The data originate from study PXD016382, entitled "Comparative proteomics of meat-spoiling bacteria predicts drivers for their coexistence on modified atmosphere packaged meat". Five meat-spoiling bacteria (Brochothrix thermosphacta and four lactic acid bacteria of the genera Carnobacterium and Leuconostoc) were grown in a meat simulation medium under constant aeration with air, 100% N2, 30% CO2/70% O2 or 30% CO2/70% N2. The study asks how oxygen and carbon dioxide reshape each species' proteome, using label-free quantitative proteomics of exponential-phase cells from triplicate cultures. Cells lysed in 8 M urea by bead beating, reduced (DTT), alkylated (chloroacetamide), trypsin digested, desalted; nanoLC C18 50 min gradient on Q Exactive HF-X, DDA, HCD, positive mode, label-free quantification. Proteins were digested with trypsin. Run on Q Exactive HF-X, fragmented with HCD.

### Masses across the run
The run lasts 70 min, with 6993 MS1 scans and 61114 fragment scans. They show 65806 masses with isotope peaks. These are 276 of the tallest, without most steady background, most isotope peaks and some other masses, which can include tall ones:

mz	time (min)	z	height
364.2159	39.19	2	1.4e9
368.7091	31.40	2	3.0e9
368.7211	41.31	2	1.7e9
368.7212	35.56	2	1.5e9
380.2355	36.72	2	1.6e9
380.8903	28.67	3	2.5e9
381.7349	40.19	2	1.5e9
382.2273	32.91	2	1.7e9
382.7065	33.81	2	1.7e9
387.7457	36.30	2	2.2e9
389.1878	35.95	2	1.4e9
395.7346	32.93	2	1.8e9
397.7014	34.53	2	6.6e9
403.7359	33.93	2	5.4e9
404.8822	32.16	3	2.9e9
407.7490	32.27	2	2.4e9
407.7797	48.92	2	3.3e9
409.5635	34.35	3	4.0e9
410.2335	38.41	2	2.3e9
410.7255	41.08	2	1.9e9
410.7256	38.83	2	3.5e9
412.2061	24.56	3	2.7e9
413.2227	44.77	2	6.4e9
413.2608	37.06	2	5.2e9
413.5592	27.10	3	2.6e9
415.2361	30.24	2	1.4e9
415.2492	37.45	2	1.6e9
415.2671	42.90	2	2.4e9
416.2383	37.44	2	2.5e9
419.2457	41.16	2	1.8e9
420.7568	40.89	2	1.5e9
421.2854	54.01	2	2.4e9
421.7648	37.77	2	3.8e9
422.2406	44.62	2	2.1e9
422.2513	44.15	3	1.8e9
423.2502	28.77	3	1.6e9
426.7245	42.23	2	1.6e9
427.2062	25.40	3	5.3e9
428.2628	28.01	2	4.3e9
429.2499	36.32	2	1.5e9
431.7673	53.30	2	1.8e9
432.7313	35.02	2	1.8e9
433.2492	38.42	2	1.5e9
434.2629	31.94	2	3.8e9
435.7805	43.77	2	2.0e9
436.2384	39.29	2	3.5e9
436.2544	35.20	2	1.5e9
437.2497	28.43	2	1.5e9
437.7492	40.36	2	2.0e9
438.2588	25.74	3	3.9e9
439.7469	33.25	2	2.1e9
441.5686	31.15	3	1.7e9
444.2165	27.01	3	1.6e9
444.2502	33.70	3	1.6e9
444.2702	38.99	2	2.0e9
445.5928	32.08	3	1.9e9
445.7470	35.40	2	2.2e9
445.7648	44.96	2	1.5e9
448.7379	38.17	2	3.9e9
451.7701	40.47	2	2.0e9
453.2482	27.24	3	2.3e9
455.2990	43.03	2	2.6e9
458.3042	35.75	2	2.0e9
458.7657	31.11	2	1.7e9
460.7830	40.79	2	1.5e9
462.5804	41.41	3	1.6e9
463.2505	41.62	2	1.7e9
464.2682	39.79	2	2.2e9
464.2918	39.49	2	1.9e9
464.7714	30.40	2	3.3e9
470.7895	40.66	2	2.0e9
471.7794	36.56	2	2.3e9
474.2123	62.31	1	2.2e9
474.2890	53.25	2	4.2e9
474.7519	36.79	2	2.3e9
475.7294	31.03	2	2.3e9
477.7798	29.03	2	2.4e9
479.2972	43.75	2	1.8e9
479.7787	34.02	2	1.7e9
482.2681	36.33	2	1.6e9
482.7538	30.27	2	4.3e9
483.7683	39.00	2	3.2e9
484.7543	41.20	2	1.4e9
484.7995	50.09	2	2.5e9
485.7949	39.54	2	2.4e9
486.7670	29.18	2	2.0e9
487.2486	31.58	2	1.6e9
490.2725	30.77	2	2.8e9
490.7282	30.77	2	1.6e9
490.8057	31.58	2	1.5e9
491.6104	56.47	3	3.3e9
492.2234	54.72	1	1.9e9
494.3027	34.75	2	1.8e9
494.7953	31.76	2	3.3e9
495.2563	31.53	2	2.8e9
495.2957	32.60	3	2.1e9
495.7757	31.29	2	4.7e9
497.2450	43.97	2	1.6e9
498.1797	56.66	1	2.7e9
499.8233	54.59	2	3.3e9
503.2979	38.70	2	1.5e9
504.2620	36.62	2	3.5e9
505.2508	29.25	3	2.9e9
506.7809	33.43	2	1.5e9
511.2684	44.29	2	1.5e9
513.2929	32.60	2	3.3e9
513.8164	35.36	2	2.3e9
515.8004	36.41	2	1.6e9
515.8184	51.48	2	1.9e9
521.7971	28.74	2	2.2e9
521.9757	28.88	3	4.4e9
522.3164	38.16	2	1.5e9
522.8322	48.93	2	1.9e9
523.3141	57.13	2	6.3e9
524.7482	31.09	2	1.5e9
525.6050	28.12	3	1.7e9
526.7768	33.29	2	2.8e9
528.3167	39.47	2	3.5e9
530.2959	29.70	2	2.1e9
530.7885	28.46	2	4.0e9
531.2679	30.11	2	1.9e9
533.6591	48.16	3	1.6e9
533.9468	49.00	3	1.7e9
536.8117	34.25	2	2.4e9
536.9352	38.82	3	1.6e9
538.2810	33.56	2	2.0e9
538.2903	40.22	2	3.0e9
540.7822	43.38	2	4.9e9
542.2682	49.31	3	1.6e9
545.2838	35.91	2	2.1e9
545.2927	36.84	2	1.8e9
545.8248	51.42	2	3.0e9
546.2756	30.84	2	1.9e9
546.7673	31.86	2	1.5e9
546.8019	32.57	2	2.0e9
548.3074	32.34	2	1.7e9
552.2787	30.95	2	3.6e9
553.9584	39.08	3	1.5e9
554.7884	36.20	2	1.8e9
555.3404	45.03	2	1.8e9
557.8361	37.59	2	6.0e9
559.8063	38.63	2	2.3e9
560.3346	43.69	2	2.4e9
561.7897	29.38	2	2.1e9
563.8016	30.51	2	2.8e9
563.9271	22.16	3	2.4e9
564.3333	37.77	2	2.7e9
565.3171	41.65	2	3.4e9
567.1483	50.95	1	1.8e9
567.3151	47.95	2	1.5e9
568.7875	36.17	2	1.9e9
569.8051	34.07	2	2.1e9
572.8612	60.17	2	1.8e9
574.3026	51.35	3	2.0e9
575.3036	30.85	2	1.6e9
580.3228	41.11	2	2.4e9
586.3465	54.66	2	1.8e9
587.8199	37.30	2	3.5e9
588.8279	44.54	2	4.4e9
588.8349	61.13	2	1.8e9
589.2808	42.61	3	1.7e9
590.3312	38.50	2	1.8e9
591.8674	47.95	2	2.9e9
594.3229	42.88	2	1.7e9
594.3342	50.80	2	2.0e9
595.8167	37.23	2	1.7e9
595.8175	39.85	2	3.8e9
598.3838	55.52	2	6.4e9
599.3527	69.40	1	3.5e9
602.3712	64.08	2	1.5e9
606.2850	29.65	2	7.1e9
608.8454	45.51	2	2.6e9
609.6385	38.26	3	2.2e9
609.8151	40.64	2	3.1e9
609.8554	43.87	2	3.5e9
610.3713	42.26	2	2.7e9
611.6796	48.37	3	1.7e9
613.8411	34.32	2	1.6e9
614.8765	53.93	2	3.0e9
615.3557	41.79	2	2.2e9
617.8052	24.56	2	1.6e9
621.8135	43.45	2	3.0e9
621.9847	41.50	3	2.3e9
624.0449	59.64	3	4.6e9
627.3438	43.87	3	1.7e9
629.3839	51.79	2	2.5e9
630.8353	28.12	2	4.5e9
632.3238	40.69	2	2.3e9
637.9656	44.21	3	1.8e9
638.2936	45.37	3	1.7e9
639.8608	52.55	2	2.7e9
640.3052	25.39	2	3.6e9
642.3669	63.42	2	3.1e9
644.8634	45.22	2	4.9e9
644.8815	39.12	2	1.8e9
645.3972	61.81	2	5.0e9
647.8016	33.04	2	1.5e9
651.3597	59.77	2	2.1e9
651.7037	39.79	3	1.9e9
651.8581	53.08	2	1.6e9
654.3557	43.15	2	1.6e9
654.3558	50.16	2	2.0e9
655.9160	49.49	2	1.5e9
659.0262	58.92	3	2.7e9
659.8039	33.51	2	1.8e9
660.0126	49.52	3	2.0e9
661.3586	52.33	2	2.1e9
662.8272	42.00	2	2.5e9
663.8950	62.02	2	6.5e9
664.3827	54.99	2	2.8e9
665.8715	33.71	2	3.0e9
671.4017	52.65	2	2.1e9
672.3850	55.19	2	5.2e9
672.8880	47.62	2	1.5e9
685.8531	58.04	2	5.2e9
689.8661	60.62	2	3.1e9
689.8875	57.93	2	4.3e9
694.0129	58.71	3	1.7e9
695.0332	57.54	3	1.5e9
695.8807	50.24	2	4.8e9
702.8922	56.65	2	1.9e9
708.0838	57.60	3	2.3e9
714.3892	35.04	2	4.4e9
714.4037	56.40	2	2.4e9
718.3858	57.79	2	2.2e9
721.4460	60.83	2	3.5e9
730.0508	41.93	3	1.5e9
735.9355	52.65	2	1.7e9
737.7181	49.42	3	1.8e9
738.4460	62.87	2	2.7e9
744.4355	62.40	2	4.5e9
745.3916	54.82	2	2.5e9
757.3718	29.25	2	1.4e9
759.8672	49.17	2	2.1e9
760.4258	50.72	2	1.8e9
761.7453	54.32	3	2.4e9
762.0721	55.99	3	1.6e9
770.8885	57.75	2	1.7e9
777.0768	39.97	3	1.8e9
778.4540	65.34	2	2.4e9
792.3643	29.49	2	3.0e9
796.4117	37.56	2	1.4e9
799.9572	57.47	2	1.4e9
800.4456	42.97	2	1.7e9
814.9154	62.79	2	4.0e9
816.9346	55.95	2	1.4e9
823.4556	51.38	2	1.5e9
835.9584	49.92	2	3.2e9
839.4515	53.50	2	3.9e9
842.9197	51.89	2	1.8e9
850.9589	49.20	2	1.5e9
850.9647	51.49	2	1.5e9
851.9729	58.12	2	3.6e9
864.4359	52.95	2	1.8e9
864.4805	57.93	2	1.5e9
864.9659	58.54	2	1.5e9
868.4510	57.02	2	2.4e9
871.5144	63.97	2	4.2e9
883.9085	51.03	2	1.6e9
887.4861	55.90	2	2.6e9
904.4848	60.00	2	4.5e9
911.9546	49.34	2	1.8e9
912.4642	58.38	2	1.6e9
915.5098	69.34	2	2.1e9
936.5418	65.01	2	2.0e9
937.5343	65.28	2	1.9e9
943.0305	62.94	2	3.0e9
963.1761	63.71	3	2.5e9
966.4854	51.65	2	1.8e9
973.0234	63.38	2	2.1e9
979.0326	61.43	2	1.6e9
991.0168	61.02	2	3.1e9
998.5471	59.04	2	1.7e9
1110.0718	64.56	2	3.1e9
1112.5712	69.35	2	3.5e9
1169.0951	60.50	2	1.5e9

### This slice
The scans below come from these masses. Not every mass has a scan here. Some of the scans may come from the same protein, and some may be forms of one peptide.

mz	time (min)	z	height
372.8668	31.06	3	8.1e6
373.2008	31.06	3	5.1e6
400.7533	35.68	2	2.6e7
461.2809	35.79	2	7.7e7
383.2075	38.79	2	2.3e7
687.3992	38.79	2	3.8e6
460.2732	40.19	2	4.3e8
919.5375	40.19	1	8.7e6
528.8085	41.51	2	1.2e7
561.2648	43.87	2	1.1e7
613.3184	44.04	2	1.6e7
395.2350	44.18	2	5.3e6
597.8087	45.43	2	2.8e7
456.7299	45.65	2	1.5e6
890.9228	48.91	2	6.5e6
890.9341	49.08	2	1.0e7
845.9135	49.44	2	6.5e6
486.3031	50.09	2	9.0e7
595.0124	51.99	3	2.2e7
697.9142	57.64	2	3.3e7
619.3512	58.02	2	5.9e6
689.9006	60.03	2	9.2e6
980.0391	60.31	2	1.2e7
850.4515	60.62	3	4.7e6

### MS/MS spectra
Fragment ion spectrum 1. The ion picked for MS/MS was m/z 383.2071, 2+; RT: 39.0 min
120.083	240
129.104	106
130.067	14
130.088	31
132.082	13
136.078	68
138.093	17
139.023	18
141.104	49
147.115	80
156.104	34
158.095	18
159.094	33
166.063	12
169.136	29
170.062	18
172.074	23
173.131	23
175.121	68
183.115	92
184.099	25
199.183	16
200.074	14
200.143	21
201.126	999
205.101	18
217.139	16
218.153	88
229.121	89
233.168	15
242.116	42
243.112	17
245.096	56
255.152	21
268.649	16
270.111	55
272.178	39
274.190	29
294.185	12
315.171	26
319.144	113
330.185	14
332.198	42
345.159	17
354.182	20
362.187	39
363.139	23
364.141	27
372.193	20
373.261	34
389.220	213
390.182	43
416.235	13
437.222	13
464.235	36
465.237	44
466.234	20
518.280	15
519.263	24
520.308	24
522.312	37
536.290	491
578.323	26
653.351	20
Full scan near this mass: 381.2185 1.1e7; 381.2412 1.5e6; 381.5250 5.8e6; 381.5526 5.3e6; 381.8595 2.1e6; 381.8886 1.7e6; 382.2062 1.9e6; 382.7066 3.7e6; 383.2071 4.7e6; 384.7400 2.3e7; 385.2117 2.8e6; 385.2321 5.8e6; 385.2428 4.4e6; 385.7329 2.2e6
Sequences that fit: no confident match

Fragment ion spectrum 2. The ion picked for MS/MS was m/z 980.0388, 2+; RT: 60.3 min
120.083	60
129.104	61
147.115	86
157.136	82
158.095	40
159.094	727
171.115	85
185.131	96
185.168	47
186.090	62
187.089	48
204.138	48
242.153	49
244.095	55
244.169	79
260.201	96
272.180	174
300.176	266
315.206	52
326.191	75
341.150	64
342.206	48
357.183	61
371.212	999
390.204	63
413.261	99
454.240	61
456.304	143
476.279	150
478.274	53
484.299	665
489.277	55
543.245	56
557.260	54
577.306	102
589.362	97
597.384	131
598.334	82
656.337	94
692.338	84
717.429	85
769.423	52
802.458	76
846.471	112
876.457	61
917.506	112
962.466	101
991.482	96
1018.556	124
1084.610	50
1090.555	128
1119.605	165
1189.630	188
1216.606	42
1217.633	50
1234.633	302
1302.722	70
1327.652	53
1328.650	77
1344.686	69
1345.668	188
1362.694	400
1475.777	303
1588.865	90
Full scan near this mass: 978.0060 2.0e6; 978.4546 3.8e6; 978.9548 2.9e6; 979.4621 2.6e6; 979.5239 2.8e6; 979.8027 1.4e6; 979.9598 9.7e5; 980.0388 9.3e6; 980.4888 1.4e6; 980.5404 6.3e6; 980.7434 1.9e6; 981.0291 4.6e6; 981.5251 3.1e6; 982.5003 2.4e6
Sequences that fit:
  AIWLIQDTTAEQLSELK: firm
From: Hydroxyacid dehydrogenase (CKN69_07155, A0A7Z8G4I7)
Interpreted peaks: 147.12 [y1] | 260.20 [y2] | 476.28 [y4] | 589.36 [y5] | 717.43 [y6] | 846.47 [y7] | 917.51 [y8] | 1018.56 [y9] | 1119.61 [y10] | 1234.63 [y11] | 1362.69 [y12] | 1475.78 [y13] | 1588.87 [y14] | 185.13 [b2] | 371.21 [b3] | 484.30 [b4] | 597.38 [b5] | 129.10 [y1-H2O] | 1344.69 [y12-H2O] | 1345.67 [y12-NH3] | 157.14 [a2] | 456.30 [a4] | 242.15 [internal-IQ] | 244.10 [internal-QD] | 272.18 [internal-IW-CO] | 300.18 [internal-IW] | 357.18 [internal-IQD] | 413.26 [internal-IWL] | 159.09 [immonium W]

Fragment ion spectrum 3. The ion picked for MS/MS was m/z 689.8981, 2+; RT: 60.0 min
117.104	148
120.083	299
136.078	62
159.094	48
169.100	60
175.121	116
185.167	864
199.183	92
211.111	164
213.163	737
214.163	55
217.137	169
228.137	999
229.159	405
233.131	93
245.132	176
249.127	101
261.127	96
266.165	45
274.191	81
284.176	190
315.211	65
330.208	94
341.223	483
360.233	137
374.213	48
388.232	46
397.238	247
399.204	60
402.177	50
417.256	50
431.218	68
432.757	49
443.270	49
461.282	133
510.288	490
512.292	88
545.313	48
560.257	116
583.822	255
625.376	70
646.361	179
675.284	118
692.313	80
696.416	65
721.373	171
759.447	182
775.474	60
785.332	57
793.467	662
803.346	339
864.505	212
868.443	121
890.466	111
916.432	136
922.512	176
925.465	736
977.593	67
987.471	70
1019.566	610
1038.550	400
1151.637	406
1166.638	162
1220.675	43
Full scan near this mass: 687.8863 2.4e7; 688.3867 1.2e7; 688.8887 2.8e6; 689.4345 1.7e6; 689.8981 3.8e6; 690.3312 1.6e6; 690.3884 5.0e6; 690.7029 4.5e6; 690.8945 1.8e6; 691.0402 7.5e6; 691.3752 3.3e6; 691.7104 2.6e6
Sequences that fit:
  LVFPYLTQLER: firm
From: YqgU-like 6-bladed beta-propeller domain-containing protein (CKN69_12250, A0A2R8A1Z9)
Interpreted peaks: 175.12 [y1] | 545.31 [y4] | 646.36 [y5] | 759.45 [y6] | 922.51 [y7] | 1019.57 [y8] | 510.29 [y8^2+] | 1166.64 [y9] | 583.82 [y9^2+] | 213.16 [b2] | 360.23 [b3] | 185.17 [a2] | 374.21 [internal-PYL] | 120.08 [immonium F] | 136.08 [immonium Y]
Another precursor seems to contribute: VQLIGFGNFEVR (2+), giving 228.14 [b2] | 274.19 [y2] | 341.22 [b3] | 721.37 [y6] | 868.44 [y7] | 925.47 [y8] | 1038.55 [y9] | 1151.64 [y10]

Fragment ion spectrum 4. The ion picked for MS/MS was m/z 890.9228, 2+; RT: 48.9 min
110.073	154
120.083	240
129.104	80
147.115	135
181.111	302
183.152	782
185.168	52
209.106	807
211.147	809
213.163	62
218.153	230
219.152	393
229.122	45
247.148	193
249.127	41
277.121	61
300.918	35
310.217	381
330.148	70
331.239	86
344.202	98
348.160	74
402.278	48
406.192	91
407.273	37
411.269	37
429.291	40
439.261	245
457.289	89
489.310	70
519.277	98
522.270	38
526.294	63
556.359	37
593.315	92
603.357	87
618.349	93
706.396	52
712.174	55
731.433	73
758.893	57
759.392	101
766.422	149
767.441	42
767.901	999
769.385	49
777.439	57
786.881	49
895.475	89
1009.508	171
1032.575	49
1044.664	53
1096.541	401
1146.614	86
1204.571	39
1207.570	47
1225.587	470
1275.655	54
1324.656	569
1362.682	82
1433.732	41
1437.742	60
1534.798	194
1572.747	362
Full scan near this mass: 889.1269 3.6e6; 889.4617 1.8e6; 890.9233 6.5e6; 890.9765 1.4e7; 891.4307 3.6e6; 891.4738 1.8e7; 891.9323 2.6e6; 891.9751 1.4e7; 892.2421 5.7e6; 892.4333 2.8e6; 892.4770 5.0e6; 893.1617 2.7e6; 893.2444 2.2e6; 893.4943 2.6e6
Sequences that fit:
  HAPSSEDVQMYEFLK: tentative
From: Probable GTP-binding protein EngB (yihA, A0A2R7ZZL0), if the peptide is right
Interpreted peaks: 147.12 [y1] | 407.27 [y3] | 1572.75 [y13] | 786.88 [y13^2+] | 209.11 [b2] | 129.10 [y1-H2O] | 181.11 [a2] | 110.07 [immonium H] | 120.08 [immonium F]
Another precursor seems to contribute: FVPIVESNEYNSAIAK (2+), giving 218.15 [y2] | 247.15 [b2] | 331.24 [y3] | 344.20 [b3] | 402.28 [y4] | 457.29 [b4] | 489.31 [y5] | 556.36 [b5] | 603.36 [y6] | 766.42 [y7] | 1009.51 [y9] | 1096.54 [y10] | 1225.59 [y11] | 1324.66 [y12] | 1437.74 [y13] | 1534.80 [y14]

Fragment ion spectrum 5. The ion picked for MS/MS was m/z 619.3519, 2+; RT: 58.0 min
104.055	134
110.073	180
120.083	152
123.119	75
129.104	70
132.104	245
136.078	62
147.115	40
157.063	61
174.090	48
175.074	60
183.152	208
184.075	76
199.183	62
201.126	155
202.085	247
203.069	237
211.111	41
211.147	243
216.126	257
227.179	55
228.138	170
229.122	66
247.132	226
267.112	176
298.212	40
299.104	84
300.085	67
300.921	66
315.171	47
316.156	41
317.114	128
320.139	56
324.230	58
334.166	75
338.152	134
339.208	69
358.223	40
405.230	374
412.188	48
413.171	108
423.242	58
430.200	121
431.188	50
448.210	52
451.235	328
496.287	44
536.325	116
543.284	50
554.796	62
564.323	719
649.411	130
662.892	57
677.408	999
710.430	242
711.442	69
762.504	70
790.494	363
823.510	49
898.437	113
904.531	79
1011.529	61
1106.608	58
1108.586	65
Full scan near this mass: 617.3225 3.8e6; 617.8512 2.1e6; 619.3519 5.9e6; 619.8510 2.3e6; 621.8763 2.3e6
Sequences that fit:
  HEALLLLNSDL: firm
From: CAP-associated domain-containing protein (CKN69_11180, A0A2R8A0U8)
Interpreted peaks: 132.10 [y1] | 247.13 [y2] | 334.17 [y3] | 448.21 [y4] | 267.11 [b2] | 338.15 [b3] | 451.24 [b4] | 564.32 [b5] | 677.41 [b6] | 339.21 [b6^2+] | 790.49 [b7] | 904.53 [b8] | 496.29 [b9^2+] | 1106.61 [b10] | 229.12 [y2-H2O] | 316.16 [y3-H2O] | 430.20 [y4-H2O] | 431.19 [y4-NH3] | 543.28 [y5-H2O] | 320.14 [b3-H2O] | 423.24 [a4] | 536.33 [a5] | 649.41 [a6] | 174.09 [internal-NS-CO] | 175.07 [internal-SD-CO] | 184.08 [internal-NS-H2O] | 199.18 [internal-LL-CO] | 202.09 [internal-NS] | 203.07 [internal-SD] | 227.18 [internal-LL] | 228.14 [internal-LN] | 299.10 [internal-NSD-H2O] | 315.17 [internal-LNS] | 317.11 [internal-NSD] | 110.07 [immonium H]

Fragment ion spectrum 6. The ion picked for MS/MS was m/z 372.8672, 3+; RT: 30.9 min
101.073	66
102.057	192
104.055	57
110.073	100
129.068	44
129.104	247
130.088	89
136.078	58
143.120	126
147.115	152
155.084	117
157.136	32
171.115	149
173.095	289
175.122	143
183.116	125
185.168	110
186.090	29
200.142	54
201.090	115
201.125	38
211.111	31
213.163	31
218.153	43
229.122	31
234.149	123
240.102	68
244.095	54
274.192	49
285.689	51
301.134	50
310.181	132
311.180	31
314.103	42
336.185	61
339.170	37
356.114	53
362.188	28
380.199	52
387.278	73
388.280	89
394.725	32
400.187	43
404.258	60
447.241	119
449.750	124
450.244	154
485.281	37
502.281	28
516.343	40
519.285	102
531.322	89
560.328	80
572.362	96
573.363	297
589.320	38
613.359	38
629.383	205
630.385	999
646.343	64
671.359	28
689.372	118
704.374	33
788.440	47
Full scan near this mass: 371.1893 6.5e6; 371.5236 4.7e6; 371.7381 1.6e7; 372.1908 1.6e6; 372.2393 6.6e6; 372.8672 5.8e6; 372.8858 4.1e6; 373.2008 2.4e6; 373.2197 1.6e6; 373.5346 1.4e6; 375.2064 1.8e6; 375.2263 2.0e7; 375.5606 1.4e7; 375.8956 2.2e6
Sequences that fit:
  AEQVEIHYK: firm
From: Signal transduction histidine-protein kinase ArlS (CKN69_12550, A0A5F0MTM7)
Interpreted peaks: 147.12 [y1] | 310.18 [y2] | 447.24 [y3] | 560.33 [y4] | 689.37 [y5] | 788.44 [y6] | 394.73 [y6^2+] | 201.09 [b2] | 129.10 [y1-H2O] | 130.09 [y1-NH3] | 671.36 [y5-H2O] | 336.19 [y5-H2O^2+] | 449.75 [y7-H2O^2+] | 450.24 [y7-NH3^2+] | 173.10 [a2] | 362.19 [internal-EIH-H2O] | 380.20 [internal-EIH] | 101.07 [immonium Q] | 102.06 [immonium E] | 110.07 [immonium H] | 136.08 [immonium Y]

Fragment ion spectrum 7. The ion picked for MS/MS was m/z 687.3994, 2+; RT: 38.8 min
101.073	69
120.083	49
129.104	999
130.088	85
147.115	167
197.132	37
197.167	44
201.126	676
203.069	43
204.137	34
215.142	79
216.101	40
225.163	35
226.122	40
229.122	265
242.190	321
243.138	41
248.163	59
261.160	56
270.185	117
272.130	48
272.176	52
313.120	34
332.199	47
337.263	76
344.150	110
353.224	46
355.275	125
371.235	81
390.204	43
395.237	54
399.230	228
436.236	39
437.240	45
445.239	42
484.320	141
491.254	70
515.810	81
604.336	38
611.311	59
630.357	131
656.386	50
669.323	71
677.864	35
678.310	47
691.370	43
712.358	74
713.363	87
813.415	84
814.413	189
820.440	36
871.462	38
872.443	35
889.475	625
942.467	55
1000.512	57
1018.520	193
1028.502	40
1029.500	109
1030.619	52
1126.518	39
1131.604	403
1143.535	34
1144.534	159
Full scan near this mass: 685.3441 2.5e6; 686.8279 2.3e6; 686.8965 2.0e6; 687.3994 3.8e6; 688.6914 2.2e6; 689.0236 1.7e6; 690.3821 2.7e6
Sequences that fit:
  LKLEPTSLTNEK isolated at M+1: firm
From: Signal transduction histidine-protein kinase ArlS (CKN69_12550, A0A5F0MTM7)
Interpreted peaks: 147.12 [y1] | 390.20 [y3] | 491.25 [y4] | 604.34 [y5] | 691.37 [y6] | 889.48 [y8] | 445.24 [y8^2+] | 1018.52 [y9] | 1131.60 [y10] | 630.36 [y11^2+] | 242.19 [b2] | 355.28 [b3] | 484.32 [b4] | 129.10 [y1-H2O] | 130.09 [y1-NH3] | 871.46 [y8-H2O] | 872.44 [y8-NH3] | 436.24 [y8-H2O^2+] | 1000.51 [y9-H2O] | 225.16 [b2-NH3] | 337.26 [b3-H2O] | 353.22 [internal-KLE-H2O] | 371.24 [internal-KLE] | 399.23 [internal-PTSL]

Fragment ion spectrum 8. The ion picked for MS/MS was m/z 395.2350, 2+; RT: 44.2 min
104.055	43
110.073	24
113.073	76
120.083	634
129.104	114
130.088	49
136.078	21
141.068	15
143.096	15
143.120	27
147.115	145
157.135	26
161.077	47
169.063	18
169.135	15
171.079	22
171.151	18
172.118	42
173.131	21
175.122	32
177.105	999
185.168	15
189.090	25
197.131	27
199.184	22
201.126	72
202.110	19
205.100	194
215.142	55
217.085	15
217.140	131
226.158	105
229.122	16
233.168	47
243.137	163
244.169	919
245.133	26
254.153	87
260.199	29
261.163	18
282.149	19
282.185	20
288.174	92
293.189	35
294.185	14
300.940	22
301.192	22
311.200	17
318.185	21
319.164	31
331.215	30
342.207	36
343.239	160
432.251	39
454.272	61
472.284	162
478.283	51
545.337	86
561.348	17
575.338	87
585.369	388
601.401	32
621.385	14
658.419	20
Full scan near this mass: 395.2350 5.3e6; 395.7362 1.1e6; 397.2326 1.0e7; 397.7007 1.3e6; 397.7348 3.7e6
Sequences that fit:
  GFLEVPK: firm
From: YqgU-like 6-bladed beta-propeller domain-containing protein (CKN69_12250, A0A2R8A1Z9)
Interpreted peaks: 147.12 [y1] | 244.17 [y2] | 343.24 [y3] | 472.28 [y4] | 585.37 [y5] | 293.19 [y5^2+] | 205.10 [b2] | 318.19 [b3] | 129.10 [y1-H2O] | 130.09 [y1-NH3] | 226.16 [y2-H2O] | 454.27 [y4-H2O] | 177.11 [a2] | 169.14 [internal-VP-CO] | 197.13 [internal-VP] | 201.13 [internal-EV-CO] | 215.14 [internal-LE-CO] | 229.12 [internal-EV] | 233.17 [internal-FL-CO] | 243.14 [internal-LE] | 261.16 [internal-FL] | 342.21 [internal-LEV] | 120.08 [immonium F]

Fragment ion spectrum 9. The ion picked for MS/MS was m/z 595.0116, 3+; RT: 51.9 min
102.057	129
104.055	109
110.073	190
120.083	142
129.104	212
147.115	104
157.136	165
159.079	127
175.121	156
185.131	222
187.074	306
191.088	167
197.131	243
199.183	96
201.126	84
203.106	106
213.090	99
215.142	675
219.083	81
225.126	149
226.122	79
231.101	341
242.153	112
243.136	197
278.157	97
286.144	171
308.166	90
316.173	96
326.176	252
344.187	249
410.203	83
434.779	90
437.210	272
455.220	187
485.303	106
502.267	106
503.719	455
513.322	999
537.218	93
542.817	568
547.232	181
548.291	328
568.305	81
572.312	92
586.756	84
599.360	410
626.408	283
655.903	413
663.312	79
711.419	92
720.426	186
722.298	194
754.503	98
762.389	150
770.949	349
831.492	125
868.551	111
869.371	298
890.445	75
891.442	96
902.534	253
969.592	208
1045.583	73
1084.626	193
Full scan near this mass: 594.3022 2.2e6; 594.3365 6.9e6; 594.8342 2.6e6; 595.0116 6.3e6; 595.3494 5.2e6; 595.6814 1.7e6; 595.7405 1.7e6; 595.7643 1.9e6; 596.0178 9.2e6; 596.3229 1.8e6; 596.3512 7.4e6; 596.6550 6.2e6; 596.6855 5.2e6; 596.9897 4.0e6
Sequences that fit:
  ELTELISENKLPQLR: firm
From: Hydroxyacid dehydrogenase (CKN69_07155, A0A7Z8G4I7)
Interpreted peaks: 175.12 [y1] | 513.32 [y4] | 626.41 [y5] | 754.50 [y6] | 868.55 [y7] | 434.78 [y7^2+] | 1084.63 [y9] | 542.82 [y9^2+] | 599.36 [y10^2+] | 655.90 [y11^2+] | 720.43 [y12^2+] | 770.95 [y13^2+] | 243.14 [b2] | 344.19 [b3] | 711.42 [y12-H2O^2+] | 225.13 [b2-H2O] | 326.18 [b3-H2O] | 455.22 [b4-H2O] | 568.31 [b5-H2O] | 102.06 [a1] | 215.14 [a2] | 201.13 [internal-IS] | 203.11 [internal-TE-CO] | 213.09 [internal-TE-H2O] | 226.12 [internal-PQ] | 231.10 [internal-TE] | 242.15 [internal-QL]

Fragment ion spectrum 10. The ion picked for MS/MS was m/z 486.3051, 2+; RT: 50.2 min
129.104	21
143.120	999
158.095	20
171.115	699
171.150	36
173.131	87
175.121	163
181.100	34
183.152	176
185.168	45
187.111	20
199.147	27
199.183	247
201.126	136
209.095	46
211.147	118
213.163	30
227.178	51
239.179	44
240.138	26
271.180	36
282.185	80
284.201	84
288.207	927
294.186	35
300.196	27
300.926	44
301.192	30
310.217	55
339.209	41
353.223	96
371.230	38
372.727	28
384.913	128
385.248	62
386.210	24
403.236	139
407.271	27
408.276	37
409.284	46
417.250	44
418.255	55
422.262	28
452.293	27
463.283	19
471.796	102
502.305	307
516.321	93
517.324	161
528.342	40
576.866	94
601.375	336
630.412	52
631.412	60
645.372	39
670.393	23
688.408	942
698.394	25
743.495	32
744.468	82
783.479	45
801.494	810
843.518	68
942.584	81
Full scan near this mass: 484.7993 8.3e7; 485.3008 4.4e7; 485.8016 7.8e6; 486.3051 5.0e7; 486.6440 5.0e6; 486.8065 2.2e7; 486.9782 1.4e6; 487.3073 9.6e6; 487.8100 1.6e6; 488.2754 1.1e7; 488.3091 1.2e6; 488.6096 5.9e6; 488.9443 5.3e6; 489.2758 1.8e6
Sequences that fit:
  AVLSVVDLR: firm
From: Probable GTP-binding protein EngB (yihA, A0A2R7ZZL0)
Interpreted peaks: 175.12 [y1] | 288.21 [y2] | 403.24 [y3] | 502.31 [y4] | 601.38 [y5] | 301.19 [y5^2+] | 688.41 [y6] | 801.49 [y7] | 171.12 [b2] | 284.20 [b3] | 371.23 [b4] | 158.10 [y1-NH3] | 271.18 [y2-NH3] | 386.21 [y3-NH3] | 670.39 [y6-H2O] | 783.48 [y7-H2O] | 353.22 [b4-H2O] | 452.29 [b5-H2O] | 143.12 [a2] | 171.15 [internal-VV-CO] | 173.13 [internal-LS-CO] | 185.17 [internal-VL-CO] | 187.11 [internal-SV] | 199.15 [internal-VV] | 201.13 [internal-LS] | 213.16 [internal-VL] | 282.19 [internal-VLS-H2O] | 300.20 [internal-VLS]

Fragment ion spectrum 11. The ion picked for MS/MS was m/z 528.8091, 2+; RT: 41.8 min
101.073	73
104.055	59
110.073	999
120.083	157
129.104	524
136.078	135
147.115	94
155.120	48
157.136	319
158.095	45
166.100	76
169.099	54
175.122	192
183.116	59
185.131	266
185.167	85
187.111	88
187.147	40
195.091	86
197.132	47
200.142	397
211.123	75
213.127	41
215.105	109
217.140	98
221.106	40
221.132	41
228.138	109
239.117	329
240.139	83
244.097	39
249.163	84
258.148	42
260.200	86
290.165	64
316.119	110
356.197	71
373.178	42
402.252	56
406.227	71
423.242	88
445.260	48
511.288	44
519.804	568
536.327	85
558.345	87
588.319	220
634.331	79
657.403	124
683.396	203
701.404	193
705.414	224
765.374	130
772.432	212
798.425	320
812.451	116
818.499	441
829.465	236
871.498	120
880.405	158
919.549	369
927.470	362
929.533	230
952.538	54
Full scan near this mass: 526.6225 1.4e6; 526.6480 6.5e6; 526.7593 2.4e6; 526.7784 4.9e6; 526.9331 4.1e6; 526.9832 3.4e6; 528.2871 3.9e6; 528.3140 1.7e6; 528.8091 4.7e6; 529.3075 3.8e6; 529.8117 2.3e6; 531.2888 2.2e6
Sequences that fit:
  HTLFINVGR: firm
From: Hydroxyacid dehydrogenase (CKN69_07155, A0A7Z8G4I7)
Interpreted peaks: 175.12 [y1] | 445.26 [y4] | 558.35 [y5] | 705.41 [y6] | 818.50 [y7] | 919.55 [y8] | 239.12 [b2] | 158.10 [y1-NH3] | 221.11 [b2-H2O] | 211.12 [a2] | 519.80 [prec-H2O^2+] | 110.07 [immonium H] | 120.08 [immonium F]
Another precursor seems to contribute: KEDFITFR (2+), giving 258.15 [b2] | 373.18 [b3] | 423.24 [y3] | 536.33 [y4] | 683.40 [y5] | 798.43 [y6] | 927.47 [y7]

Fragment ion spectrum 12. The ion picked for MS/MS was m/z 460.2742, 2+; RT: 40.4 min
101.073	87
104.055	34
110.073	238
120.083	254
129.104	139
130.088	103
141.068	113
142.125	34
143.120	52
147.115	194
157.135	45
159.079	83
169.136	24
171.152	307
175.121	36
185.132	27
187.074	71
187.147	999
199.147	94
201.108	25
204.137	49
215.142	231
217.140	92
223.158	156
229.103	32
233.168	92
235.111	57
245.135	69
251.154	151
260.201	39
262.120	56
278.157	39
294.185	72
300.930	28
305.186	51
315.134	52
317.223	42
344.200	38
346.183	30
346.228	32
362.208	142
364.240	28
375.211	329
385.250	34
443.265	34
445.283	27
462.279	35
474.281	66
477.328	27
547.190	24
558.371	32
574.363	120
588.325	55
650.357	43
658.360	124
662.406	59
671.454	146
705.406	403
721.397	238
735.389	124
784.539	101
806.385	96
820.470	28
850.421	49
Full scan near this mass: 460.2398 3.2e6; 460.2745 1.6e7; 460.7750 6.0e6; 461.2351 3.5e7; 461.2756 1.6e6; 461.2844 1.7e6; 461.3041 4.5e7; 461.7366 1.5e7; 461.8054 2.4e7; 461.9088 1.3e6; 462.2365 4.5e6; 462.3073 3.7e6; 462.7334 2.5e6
Sequences that fit:
  TIMIVGTGK: good
From: Hydroxyacid dehydrogenase (CKN69_07155, A0A7Z8G4I7)
Interpreted peaks: 147.12 [y1] | 204.14 [y2] | 305.19 [y3] | 362.21 [y4] | 574.36 [y6] | 705.41 [y7] | 215.14 [b2] | 346.18 [b3] | 129.10 [y1-H2O] | 130.09 [y1-NH3] | 443.27 [y5-H2O] | 344.20 [y7-H2O^2+] | 187.15 [a2] | 104.06 [immonium M]
Another precursor seems to contribute: ADFNVPMK (2+), giving 187.07 [b2] | 278.16 [y2] | 375.21 [y3] | 474.28 [y4] | 588.33 [y5] | 850.42 [y7]

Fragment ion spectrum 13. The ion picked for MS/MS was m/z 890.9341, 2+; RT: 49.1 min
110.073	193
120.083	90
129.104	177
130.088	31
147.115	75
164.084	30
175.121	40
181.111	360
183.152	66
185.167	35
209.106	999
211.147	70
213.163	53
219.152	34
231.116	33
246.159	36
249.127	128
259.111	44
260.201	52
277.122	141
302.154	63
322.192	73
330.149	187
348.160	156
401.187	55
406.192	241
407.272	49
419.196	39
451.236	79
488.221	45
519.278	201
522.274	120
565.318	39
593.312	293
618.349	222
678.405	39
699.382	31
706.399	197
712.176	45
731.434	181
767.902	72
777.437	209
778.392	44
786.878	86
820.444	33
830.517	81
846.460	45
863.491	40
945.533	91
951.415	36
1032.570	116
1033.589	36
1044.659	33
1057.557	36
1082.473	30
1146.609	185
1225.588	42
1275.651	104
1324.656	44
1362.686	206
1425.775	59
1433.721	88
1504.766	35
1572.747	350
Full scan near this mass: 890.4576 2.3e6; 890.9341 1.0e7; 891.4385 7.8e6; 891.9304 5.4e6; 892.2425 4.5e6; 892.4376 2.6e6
Sequences that fit:
  HAPSSEDVQMYEFLK: good
From: Probable GTP-binding protein EngB (yihA, A0A2R7ZZL0)
Interpreted peaks: 147.12 [y1] | 260.20 [y2] | 407.27 [y3] | 699.38 [y5] | 1057.56 [y8] | 1572.75 [y13] | 786.88 [y13^2+] | 209.11 [b2] | 1082.47 [b10] | 129.10 [y1-H2O] | 130.09 [y1-NH3] | 181.11 [a2] | 110.07 [immonium H] | 120.08 [immonium F]

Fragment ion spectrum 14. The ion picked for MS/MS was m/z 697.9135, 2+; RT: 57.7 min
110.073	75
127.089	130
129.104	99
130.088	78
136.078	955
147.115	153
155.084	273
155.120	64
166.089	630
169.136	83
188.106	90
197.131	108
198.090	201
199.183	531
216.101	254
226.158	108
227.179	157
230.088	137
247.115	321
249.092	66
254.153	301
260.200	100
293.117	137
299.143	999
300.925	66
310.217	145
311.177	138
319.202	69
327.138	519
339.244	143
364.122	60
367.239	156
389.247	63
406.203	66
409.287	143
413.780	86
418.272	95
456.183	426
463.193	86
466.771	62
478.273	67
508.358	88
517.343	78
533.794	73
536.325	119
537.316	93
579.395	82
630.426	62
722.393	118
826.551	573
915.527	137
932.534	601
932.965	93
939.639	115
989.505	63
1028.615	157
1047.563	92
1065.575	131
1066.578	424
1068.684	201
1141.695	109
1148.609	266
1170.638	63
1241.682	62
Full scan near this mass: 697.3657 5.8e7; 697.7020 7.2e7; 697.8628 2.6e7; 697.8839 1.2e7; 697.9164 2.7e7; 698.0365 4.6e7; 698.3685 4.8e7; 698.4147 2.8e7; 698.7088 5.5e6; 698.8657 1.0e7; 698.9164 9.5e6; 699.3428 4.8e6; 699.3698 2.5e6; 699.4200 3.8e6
Sequences that fit:
  YYELPVIVVATK: firm
From: Probable GTP-binding protein EngB (yihA, A0A2R7ZZL0)
Interpreted peaks: 147.12 [y1] | 319.20 [y3] | 418.27 [y4] | 517.34 [y5] | 630.43 [y6] | 826.55 [y8] | 413.78 [y8^2+] | 939.64 [y9] | 1068.68 [y10] | 327.14 [b2] | 456.18 [b3] | 129.10 [y1-H2O] | 130.09 [y1-NH3] | 299.14 [a2] | 310.22 [internal-LPV] | 406.20 [internal-YEL] | 409.29 [internal-PVIV] | 508.36 [internal-PVIVV] | 579.40 [internal-PVIVVA] | 136.08 [immonium Y]
Another precursor seems to contribute: VM(ox)TDPIADFLTR (2+), giving 247.12 [b2] | 463.19 [b4] | 536.33 [y4] | 722.39 [y6] | 932.53 [y8] | 1047.56 [y9] | 1148.61 [y10]

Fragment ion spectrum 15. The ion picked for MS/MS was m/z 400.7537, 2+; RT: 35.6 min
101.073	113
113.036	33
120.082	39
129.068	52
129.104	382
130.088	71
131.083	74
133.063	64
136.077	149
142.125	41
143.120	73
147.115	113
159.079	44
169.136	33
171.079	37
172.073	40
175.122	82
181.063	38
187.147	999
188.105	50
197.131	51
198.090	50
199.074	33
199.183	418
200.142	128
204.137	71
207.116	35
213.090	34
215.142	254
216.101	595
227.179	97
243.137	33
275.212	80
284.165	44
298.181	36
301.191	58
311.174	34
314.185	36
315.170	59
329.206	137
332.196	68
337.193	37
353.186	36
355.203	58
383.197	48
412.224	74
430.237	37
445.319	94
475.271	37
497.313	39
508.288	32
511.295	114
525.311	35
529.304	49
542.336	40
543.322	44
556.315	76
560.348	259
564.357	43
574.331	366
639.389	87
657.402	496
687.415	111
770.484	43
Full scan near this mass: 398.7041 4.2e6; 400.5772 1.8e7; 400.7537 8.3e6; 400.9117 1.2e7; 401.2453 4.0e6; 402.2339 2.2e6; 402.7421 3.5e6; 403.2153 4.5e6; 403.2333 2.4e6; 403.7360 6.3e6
Sequences that fit:
  LIELQGK: firm
From: Hydroxyacid dehydrogenase (CKN69_07155, A0A7Z8G4I7)
Interpreted peaks: 147.12 [y1] | 204.14 [y2] | 332.20 [y3] | 574.33 [y5] | 687.42 [y6] | 227.18 [b2] | 129.10 [y1-H2O] | 130.09 [y1-NH3] | 314.19 [y3-H2O] | 315.17 [y3-NH3] | 556.32 [y5-H2O] | 199.18 [a2] | 101.07 [immonium Q]

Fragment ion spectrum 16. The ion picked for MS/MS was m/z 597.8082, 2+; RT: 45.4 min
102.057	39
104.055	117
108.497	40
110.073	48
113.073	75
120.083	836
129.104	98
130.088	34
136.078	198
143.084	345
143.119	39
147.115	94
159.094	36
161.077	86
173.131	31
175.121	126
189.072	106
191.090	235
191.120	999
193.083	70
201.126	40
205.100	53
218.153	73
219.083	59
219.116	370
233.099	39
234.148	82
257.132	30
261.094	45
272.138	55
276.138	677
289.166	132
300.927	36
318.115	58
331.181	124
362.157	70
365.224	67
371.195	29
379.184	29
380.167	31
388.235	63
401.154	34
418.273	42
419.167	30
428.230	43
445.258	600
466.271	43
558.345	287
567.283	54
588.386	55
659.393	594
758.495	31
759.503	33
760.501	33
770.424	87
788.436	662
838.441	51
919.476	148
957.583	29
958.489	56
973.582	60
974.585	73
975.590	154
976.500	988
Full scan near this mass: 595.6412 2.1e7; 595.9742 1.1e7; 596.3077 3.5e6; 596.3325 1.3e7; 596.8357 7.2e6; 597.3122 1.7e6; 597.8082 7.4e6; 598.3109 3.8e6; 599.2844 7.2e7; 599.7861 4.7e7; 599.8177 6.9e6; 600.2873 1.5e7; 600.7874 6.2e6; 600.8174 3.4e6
Sequences that fit:
  AFGMETIGVNR: firm
From: Hydroxyacid dehydrogenase (CKN69_07155, A0A7Z8G4I7)
Interpreted peaks: 175.12 [y1] | 289.17 [y2] | 388.24 [y3] | 445.26 [y4] | 558.35 [y5] | 659.39 [y6] | 788.44 [y7] | 919.48 [y8] | 976.50 [y9] | 219.12 [b2] | 276.14 [b3] | 272.14 [y2-NH3] | 428.23 [y4-NH3] | 770.42 [y7-H2O] | 958.49 [y9-H2O] | 191.12 [a2] | 161.08 [internal-GM-CO] | 189.07 [internal-GM] | 205.10 [internal-FG] | 233.10 [internal-ME-CO] | 261.09 [internal-ME] | 318.12 [internal-GME] | 419.17 [internal-GMET] | 102.06 [immonium E] | 104.06 [immonium M] | 120.08 [immonium F]

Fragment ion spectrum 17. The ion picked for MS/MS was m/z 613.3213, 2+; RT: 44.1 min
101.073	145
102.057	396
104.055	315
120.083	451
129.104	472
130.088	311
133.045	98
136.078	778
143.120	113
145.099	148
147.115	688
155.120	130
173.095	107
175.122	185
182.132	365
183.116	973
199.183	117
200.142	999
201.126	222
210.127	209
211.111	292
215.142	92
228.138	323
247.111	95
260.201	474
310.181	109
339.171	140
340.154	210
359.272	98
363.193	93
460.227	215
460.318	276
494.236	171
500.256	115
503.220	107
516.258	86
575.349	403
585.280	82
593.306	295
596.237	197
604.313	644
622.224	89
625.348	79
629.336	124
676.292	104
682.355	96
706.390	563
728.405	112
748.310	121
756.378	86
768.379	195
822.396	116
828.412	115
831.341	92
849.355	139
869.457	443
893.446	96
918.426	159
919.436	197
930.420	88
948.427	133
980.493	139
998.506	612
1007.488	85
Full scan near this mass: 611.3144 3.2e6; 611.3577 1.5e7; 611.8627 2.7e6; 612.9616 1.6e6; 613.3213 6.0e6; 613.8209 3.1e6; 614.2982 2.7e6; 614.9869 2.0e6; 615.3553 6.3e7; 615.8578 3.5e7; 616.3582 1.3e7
Sequences that fit:
  QVEYMDTVIK: firm
From: Hydroxyacid dehydrogenase (CKN69_07155, A0A7Z8G4I7)
Interpreted peaks: 147.12 [y1] | 260.20 [y2] | 359.27 [y3] | 460.32 [y4] | 575.35 [y5] | 706.39 [y6] | 869.46 [y7] | 998.51 [y8] | 228.14 [b2] | 129.10 [y1-H2O] | 130.09 [y1-NH3] | 980.49 [y8-H2O] | 210.13 [b2-H2O] | 211.11 [b2-NH3] | 339.17 [b3-H2O] | 340.15 [b3-NH3] | 503.22 [b4-NH3] | 748.31 [b6-H2O] | 849.36 [b7-H2O] | 948.43 [b8-H2O] | 101.07 [a1] | 200.14 [a2] | 604.31 [prec-H2O^2+] | 183.12 [internal-TV-H2O] | 201.13 [internal-TV] | 102.06 [immonium E] | 104.06 [immonium M] | 136.08 [immonium Y]

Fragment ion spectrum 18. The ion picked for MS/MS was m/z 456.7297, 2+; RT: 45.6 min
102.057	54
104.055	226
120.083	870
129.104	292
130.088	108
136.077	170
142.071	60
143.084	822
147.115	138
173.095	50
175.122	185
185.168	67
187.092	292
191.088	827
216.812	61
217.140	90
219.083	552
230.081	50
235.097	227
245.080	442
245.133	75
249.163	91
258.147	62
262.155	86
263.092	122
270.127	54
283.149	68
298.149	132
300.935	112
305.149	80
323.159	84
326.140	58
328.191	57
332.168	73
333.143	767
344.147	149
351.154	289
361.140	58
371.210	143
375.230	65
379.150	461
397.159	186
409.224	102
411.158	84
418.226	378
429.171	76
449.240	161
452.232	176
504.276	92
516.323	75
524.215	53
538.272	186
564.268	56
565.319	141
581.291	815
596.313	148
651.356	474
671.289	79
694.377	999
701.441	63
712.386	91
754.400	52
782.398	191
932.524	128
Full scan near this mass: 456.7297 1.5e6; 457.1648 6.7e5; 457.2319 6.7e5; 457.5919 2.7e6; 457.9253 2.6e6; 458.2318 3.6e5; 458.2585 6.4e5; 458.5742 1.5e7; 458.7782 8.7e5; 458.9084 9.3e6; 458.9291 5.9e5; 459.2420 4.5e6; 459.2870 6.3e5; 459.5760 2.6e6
Sequences that fit:
  SMLYGWR: good
From: YqgU-like 6-bladed beta-propeller domain-containing protein (CKN69_12250, A0A2R8A1Z9)
Interpreted peaks: 175.12 [y1] | 418.23 [y3] | 581.29 [y4] | 694.38 [y5] | 219.08 [b2] | 332.17 [b3] | 564.27 [y4-NH3] | 191.09 [a2] | 104.06 [immonium M] | 136.08 [immonium Y]
Another precursor seems to contribute: MMLEFSR (2+), giving 262.16 [y2] | 263.09 [b2] | 409.22 [y3] | 538.27 [y4] | 651.36 [y5] | 782.40 [y6]

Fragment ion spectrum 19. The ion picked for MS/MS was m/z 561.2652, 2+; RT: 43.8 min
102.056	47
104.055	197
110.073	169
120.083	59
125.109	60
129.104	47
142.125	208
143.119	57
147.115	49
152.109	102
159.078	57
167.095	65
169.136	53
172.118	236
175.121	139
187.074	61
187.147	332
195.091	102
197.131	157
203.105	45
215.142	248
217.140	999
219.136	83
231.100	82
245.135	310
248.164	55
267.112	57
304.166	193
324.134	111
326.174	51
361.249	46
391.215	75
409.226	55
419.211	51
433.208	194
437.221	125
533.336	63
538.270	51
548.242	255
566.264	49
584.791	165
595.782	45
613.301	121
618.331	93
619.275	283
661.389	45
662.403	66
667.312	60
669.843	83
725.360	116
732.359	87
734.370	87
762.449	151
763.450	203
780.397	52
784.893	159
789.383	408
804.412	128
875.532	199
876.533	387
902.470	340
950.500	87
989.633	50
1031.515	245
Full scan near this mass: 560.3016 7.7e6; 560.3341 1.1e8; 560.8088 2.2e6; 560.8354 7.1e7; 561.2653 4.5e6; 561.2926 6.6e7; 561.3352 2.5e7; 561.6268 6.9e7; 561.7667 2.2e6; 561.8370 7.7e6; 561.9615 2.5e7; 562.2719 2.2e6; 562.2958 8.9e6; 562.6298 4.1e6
Sequences that fit:
  DAMWDQVTR: good
From: Hydroxyacid dehydrogenase (CKN69_07155, A0A7Z8G4I7)
Interpreted peaks: 175.12 [y1] | 618.33 [y5] | 804.41 [y6] | 187.07 [b2] | 159.08 [a2] | 104.06 [immonium M]

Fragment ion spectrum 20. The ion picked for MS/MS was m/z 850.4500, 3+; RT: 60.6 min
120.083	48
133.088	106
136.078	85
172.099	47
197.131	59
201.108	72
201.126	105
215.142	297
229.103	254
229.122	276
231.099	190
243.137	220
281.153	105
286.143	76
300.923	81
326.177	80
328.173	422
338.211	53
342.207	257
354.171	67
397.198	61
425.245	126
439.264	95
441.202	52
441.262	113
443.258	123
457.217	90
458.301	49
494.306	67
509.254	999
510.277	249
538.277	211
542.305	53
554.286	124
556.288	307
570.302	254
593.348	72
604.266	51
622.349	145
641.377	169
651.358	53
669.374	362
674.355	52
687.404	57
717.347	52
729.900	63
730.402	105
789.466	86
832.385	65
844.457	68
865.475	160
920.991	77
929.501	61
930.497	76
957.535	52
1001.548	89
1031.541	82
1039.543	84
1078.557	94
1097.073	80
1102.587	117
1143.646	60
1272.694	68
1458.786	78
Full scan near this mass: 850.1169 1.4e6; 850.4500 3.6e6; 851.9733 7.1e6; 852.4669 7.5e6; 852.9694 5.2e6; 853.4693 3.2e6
Sequences that fit:
  ELLDGYQGTISVESVLNHGTIFR isolated at M+1: firm
From: Signal transduction histidine-protein kinase ArlS (CKN69_12550, A0A5F0MTM7)
Interpreted peaks: 593.35 [y5] | 730.40 [y6] | 844.46 [y7] | 957.54 [y8] | 1143.65 [y10] | 1272.69 [y11] | 1458.79 [y13] | 729.90 [y13^2+] | 865.48 [y16^2+] | 929.50 [y17^2+] | 1039.54 [y19^2+] | 1097.07 [y20^2+] | 243.14 [b2] | 920.99 [y17-NH3^2+] | 338.21 [b3-H2O] | 215.14 [a2] | 120.08 [immonium F] | 136.08 [immonium Y]

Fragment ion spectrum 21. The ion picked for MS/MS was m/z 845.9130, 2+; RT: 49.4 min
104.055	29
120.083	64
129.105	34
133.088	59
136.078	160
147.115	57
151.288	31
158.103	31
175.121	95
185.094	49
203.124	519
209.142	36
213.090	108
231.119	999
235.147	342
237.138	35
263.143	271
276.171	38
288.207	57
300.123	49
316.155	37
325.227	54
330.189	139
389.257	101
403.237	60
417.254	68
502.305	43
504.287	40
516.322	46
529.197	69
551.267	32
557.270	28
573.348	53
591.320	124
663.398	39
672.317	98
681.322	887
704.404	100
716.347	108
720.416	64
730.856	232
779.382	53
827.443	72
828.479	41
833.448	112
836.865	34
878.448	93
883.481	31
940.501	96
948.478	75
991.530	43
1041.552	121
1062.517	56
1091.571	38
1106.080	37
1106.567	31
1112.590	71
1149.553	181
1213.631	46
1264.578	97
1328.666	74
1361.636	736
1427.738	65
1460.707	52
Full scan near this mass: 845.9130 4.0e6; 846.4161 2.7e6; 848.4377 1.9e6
Sequences that fit:
  MVVPDSNDELSDLTR: firm
From: Signal transduction histidine-protein kinase ArlS (CKN69_12550, A0A5F0MTM7)
Interpreted peaks: 175.12 [y1] | 276.17 [y2] | 389.26 [y3] | 504.29 [y4] | 591.32 [y5] | 704.40 [y6] | 833.45 [y7] | 948.48 [y8] | 1062.52 [y9] | 1149.55 [y10] | 1264.58 [y11] | 1361.64 [y12] | 681.32 [y12^2+] | 1460.71 [y13] | 730.86 [y13^2+] | 231.12 [b2] | 330.19 [b3] | 672.32 [y12-H2O^2+] | 203.12 [a2] | 185.09 [internal-PD-CO] | 213.09 [internal-PD] | 300.12 [internal-PDS] | 316.16 [internal-LSD] | 529.20 [internal-PDSND] | 104.06 [immonium M]

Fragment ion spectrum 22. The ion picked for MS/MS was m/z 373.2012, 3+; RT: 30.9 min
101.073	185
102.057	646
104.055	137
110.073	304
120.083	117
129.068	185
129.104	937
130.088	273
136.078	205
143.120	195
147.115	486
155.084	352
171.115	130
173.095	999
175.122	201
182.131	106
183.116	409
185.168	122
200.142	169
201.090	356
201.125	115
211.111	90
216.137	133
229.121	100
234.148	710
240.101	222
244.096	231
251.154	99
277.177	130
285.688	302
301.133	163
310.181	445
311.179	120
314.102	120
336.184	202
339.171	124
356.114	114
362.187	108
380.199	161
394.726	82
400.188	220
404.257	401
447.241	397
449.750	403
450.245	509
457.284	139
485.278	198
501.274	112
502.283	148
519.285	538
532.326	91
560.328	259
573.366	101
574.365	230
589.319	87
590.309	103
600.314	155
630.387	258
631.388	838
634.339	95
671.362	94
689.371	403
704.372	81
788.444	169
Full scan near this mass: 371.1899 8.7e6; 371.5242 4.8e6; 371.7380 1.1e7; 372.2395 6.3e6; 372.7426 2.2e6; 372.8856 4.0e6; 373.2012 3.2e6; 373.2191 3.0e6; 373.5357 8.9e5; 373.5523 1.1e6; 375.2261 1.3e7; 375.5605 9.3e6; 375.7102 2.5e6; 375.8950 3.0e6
Sequences that fit:
  AEQVEIHYK isolated at M+1: firm
From: Signal transduction histidine-protein kinase ArlS (CKN69_12550, A0A5F0MTM7)
Interpreted peaks: 147.12 [y1] | 310.18 [y2] | 447.24 [y3] | 560.33 [y4] | 689.37 [y5] | 788.44 [y6] | 394.73 [y6^2+] | 201.09 [b2] | 129.10 [y1-H2O] | 130.09 [y1-NH3] | 671.36 [y5-H2O] | 336.18 [y5-H2O^2+] | 449.75 [y7-H2O^2+] | 450.25 [y7-NH3^2+] | 173.10 [a2] | 362.19 [internal-EIH-H2O] | 380.20 [internal-EIH] | 101.07 [immonium Q] | 102.06 [immonium E] | 110.07 [immonium H] | 136.08 [immonium Y]

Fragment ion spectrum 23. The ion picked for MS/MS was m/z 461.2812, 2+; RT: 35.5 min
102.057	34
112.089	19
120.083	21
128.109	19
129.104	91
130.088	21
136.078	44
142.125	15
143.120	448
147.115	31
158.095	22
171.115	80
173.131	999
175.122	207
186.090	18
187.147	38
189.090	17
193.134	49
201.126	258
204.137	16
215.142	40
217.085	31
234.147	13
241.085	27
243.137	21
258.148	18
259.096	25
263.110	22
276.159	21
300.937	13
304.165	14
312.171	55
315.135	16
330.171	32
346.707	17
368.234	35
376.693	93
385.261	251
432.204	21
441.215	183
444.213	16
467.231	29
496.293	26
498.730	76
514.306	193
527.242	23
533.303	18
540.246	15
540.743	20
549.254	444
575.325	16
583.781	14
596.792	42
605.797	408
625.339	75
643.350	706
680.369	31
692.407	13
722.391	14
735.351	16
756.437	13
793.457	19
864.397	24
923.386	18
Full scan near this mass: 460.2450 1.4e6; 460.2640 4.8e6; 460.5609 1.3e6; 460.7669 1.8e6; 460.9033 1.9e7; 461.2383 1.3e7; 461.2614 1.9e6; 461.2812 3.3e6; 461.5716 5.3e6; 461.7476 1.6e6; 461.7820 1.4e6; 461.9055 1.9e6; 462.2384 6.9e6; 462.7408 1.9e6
Sequences that fit:
  KIGEFLSK: good
From: CAP-associated domain-containing protein (CKN69_11180, A0A2R8A0U8)
Interpreted peaks: 147.12 [y1] | 234.15 [y2] | 680.37 [y6] | 793.46 [y7] | 575.33 [b5] | 129.10 [y1-H2O] | 130.09 [y1-NH3] | 102.06 [immonium E] | 120.08 [immonium F]

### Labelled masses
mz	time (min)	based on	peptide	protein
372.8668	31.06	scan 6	AEQVEIHYK	Signal transduction histidine-protein kinase ArlS (A0A5F0MTM7)
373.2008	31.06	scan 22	AEQVEIHYK isolated at M+1	Signal transduction histidine-protein kinase ArlS (A0A5F0MTM7)
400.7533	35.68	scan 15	LIELQGK	Hydroxyacid dehydrogenase (A0A7Z8G4I7)
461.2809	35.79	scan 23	KIGEFLSK	CAP-associated domain-containing protein (A0A2R8A0U8)
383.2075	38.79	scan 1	unlabelled	-
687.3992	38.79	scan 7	LKLEPTSLTNEK isolated at M+1	Signal transduction histidine-protein kinase ArlS (A0A5F0MTM7)
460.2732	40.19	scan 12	TIMIVGTGK	Hydroxyacid dehydrogenase (A0A7Z8G4I7)
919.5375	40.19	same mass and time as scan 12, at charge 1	TIMIVGTGK	Hydroxyacid dehydrogenase (A0A7Z8G4I7)
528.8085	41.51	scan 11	HTLFINVGR	Hydroxyacid dehydrogenase (A0A7Z8G4I7)
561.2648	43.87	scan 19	DAMWDQVTR	Hydroxyacid dehydrogenase (A0A7Z8G4I7)
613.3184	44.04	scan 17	QVEYMDTVIK	Hydroxyacid dehydrogenase (A0A7Z8G4I7)
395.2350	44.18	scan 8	GFLEVPK	YqgU-like 6-bladed beta-propeller domain-containing protein (A0A2R8A1Z9)
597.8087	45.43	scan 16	AFGMETIGVNR	Hydroxyacid dehydrogenase (A0A7Z8G4I7)
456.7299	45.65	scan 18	SMLYGWR	YqgU-like 6-bladed beta-propeller domain-containing protein (A0A2R8A1Z9)
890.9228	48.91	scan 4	HAPSSEDVQMYEFLK (uncertain)	yihA, if the peptide is right
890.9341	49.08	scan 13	HAPSSEDVQMYEFLK	yihA
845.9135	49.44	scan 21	MVVPDSNDELSDLTR	Signal transduction histidine-protein kinase ArlS (A0A5F0MTM7)
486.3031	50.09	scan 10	AVLSVVDLR	yihA
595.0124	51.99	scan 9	ELTELISENKLPQLR	Hydroxyacid dehydrogenase (A0A7Z8G4I7)
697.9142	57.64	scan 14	YYELPVIVVATK	yihA
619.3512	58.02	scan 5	HEALLLLNSDL	CAP-associated domain-containing protein (A0A2R8A0U8)
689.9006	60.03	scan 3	LVFPYLTQLER	YqgU-like 6-bladed beta-propeller domain-containing protein (A0A2R8A1Z9)
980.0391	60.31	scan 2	AIWLIQDTTAEQLSELK	Hydroxyacid dehydrogenase (A0A7Z8G4I7)
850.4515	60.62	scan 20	ELLDGYQGTISVESVLNHGTIFR isolated at M+1	Signal transduction histidine-protein kinase ArlS (A0A5F0MTM7)

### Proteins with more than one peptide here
- Scans 2, 9, 11, 12, 15, 16, 17 and 19: 8 peptides of Hydroxyacid dehydrogenase (CKN69_07155, A0A7Z8G4I7). These scans cover residues 4-20, 50-64, 123-147, 158-168, 172-181 and 220-228 of its 316 residues.
- Scans 3, 8 and 18: 3 peptides of YqgU-like 6-bladed beta-propeller domain-containing protein (CKN69_12250, A0A2R8A1Z9). These scans cover residues 266-272, 279-289 and 343-349 of its 372 residues.
- Scans 5 and 23: 2 peptides of CAP-associated domain-containing protein (CKN69_11180, A0A2R8A0U8). These scans cover residues 284-291 and 342-352 of its 352 residues.
- Scans 6, 7, 20, 21 and 22: 4 peptides of Signal transduction histidine-protein kinase ArlS (CKN69_12550, A0A5F0MTM7). These scans cover residues 20-31, 200-214, 293-301 and 424-446 of its 455 residues.
- Scans 10, 13 and 14: 3 peptides of Probable GTP-binding protein EngB (yihA, A0A2R7ZZL0). These scans cover residues 108-143 of its 195 residues. Scan 4 may belong here too.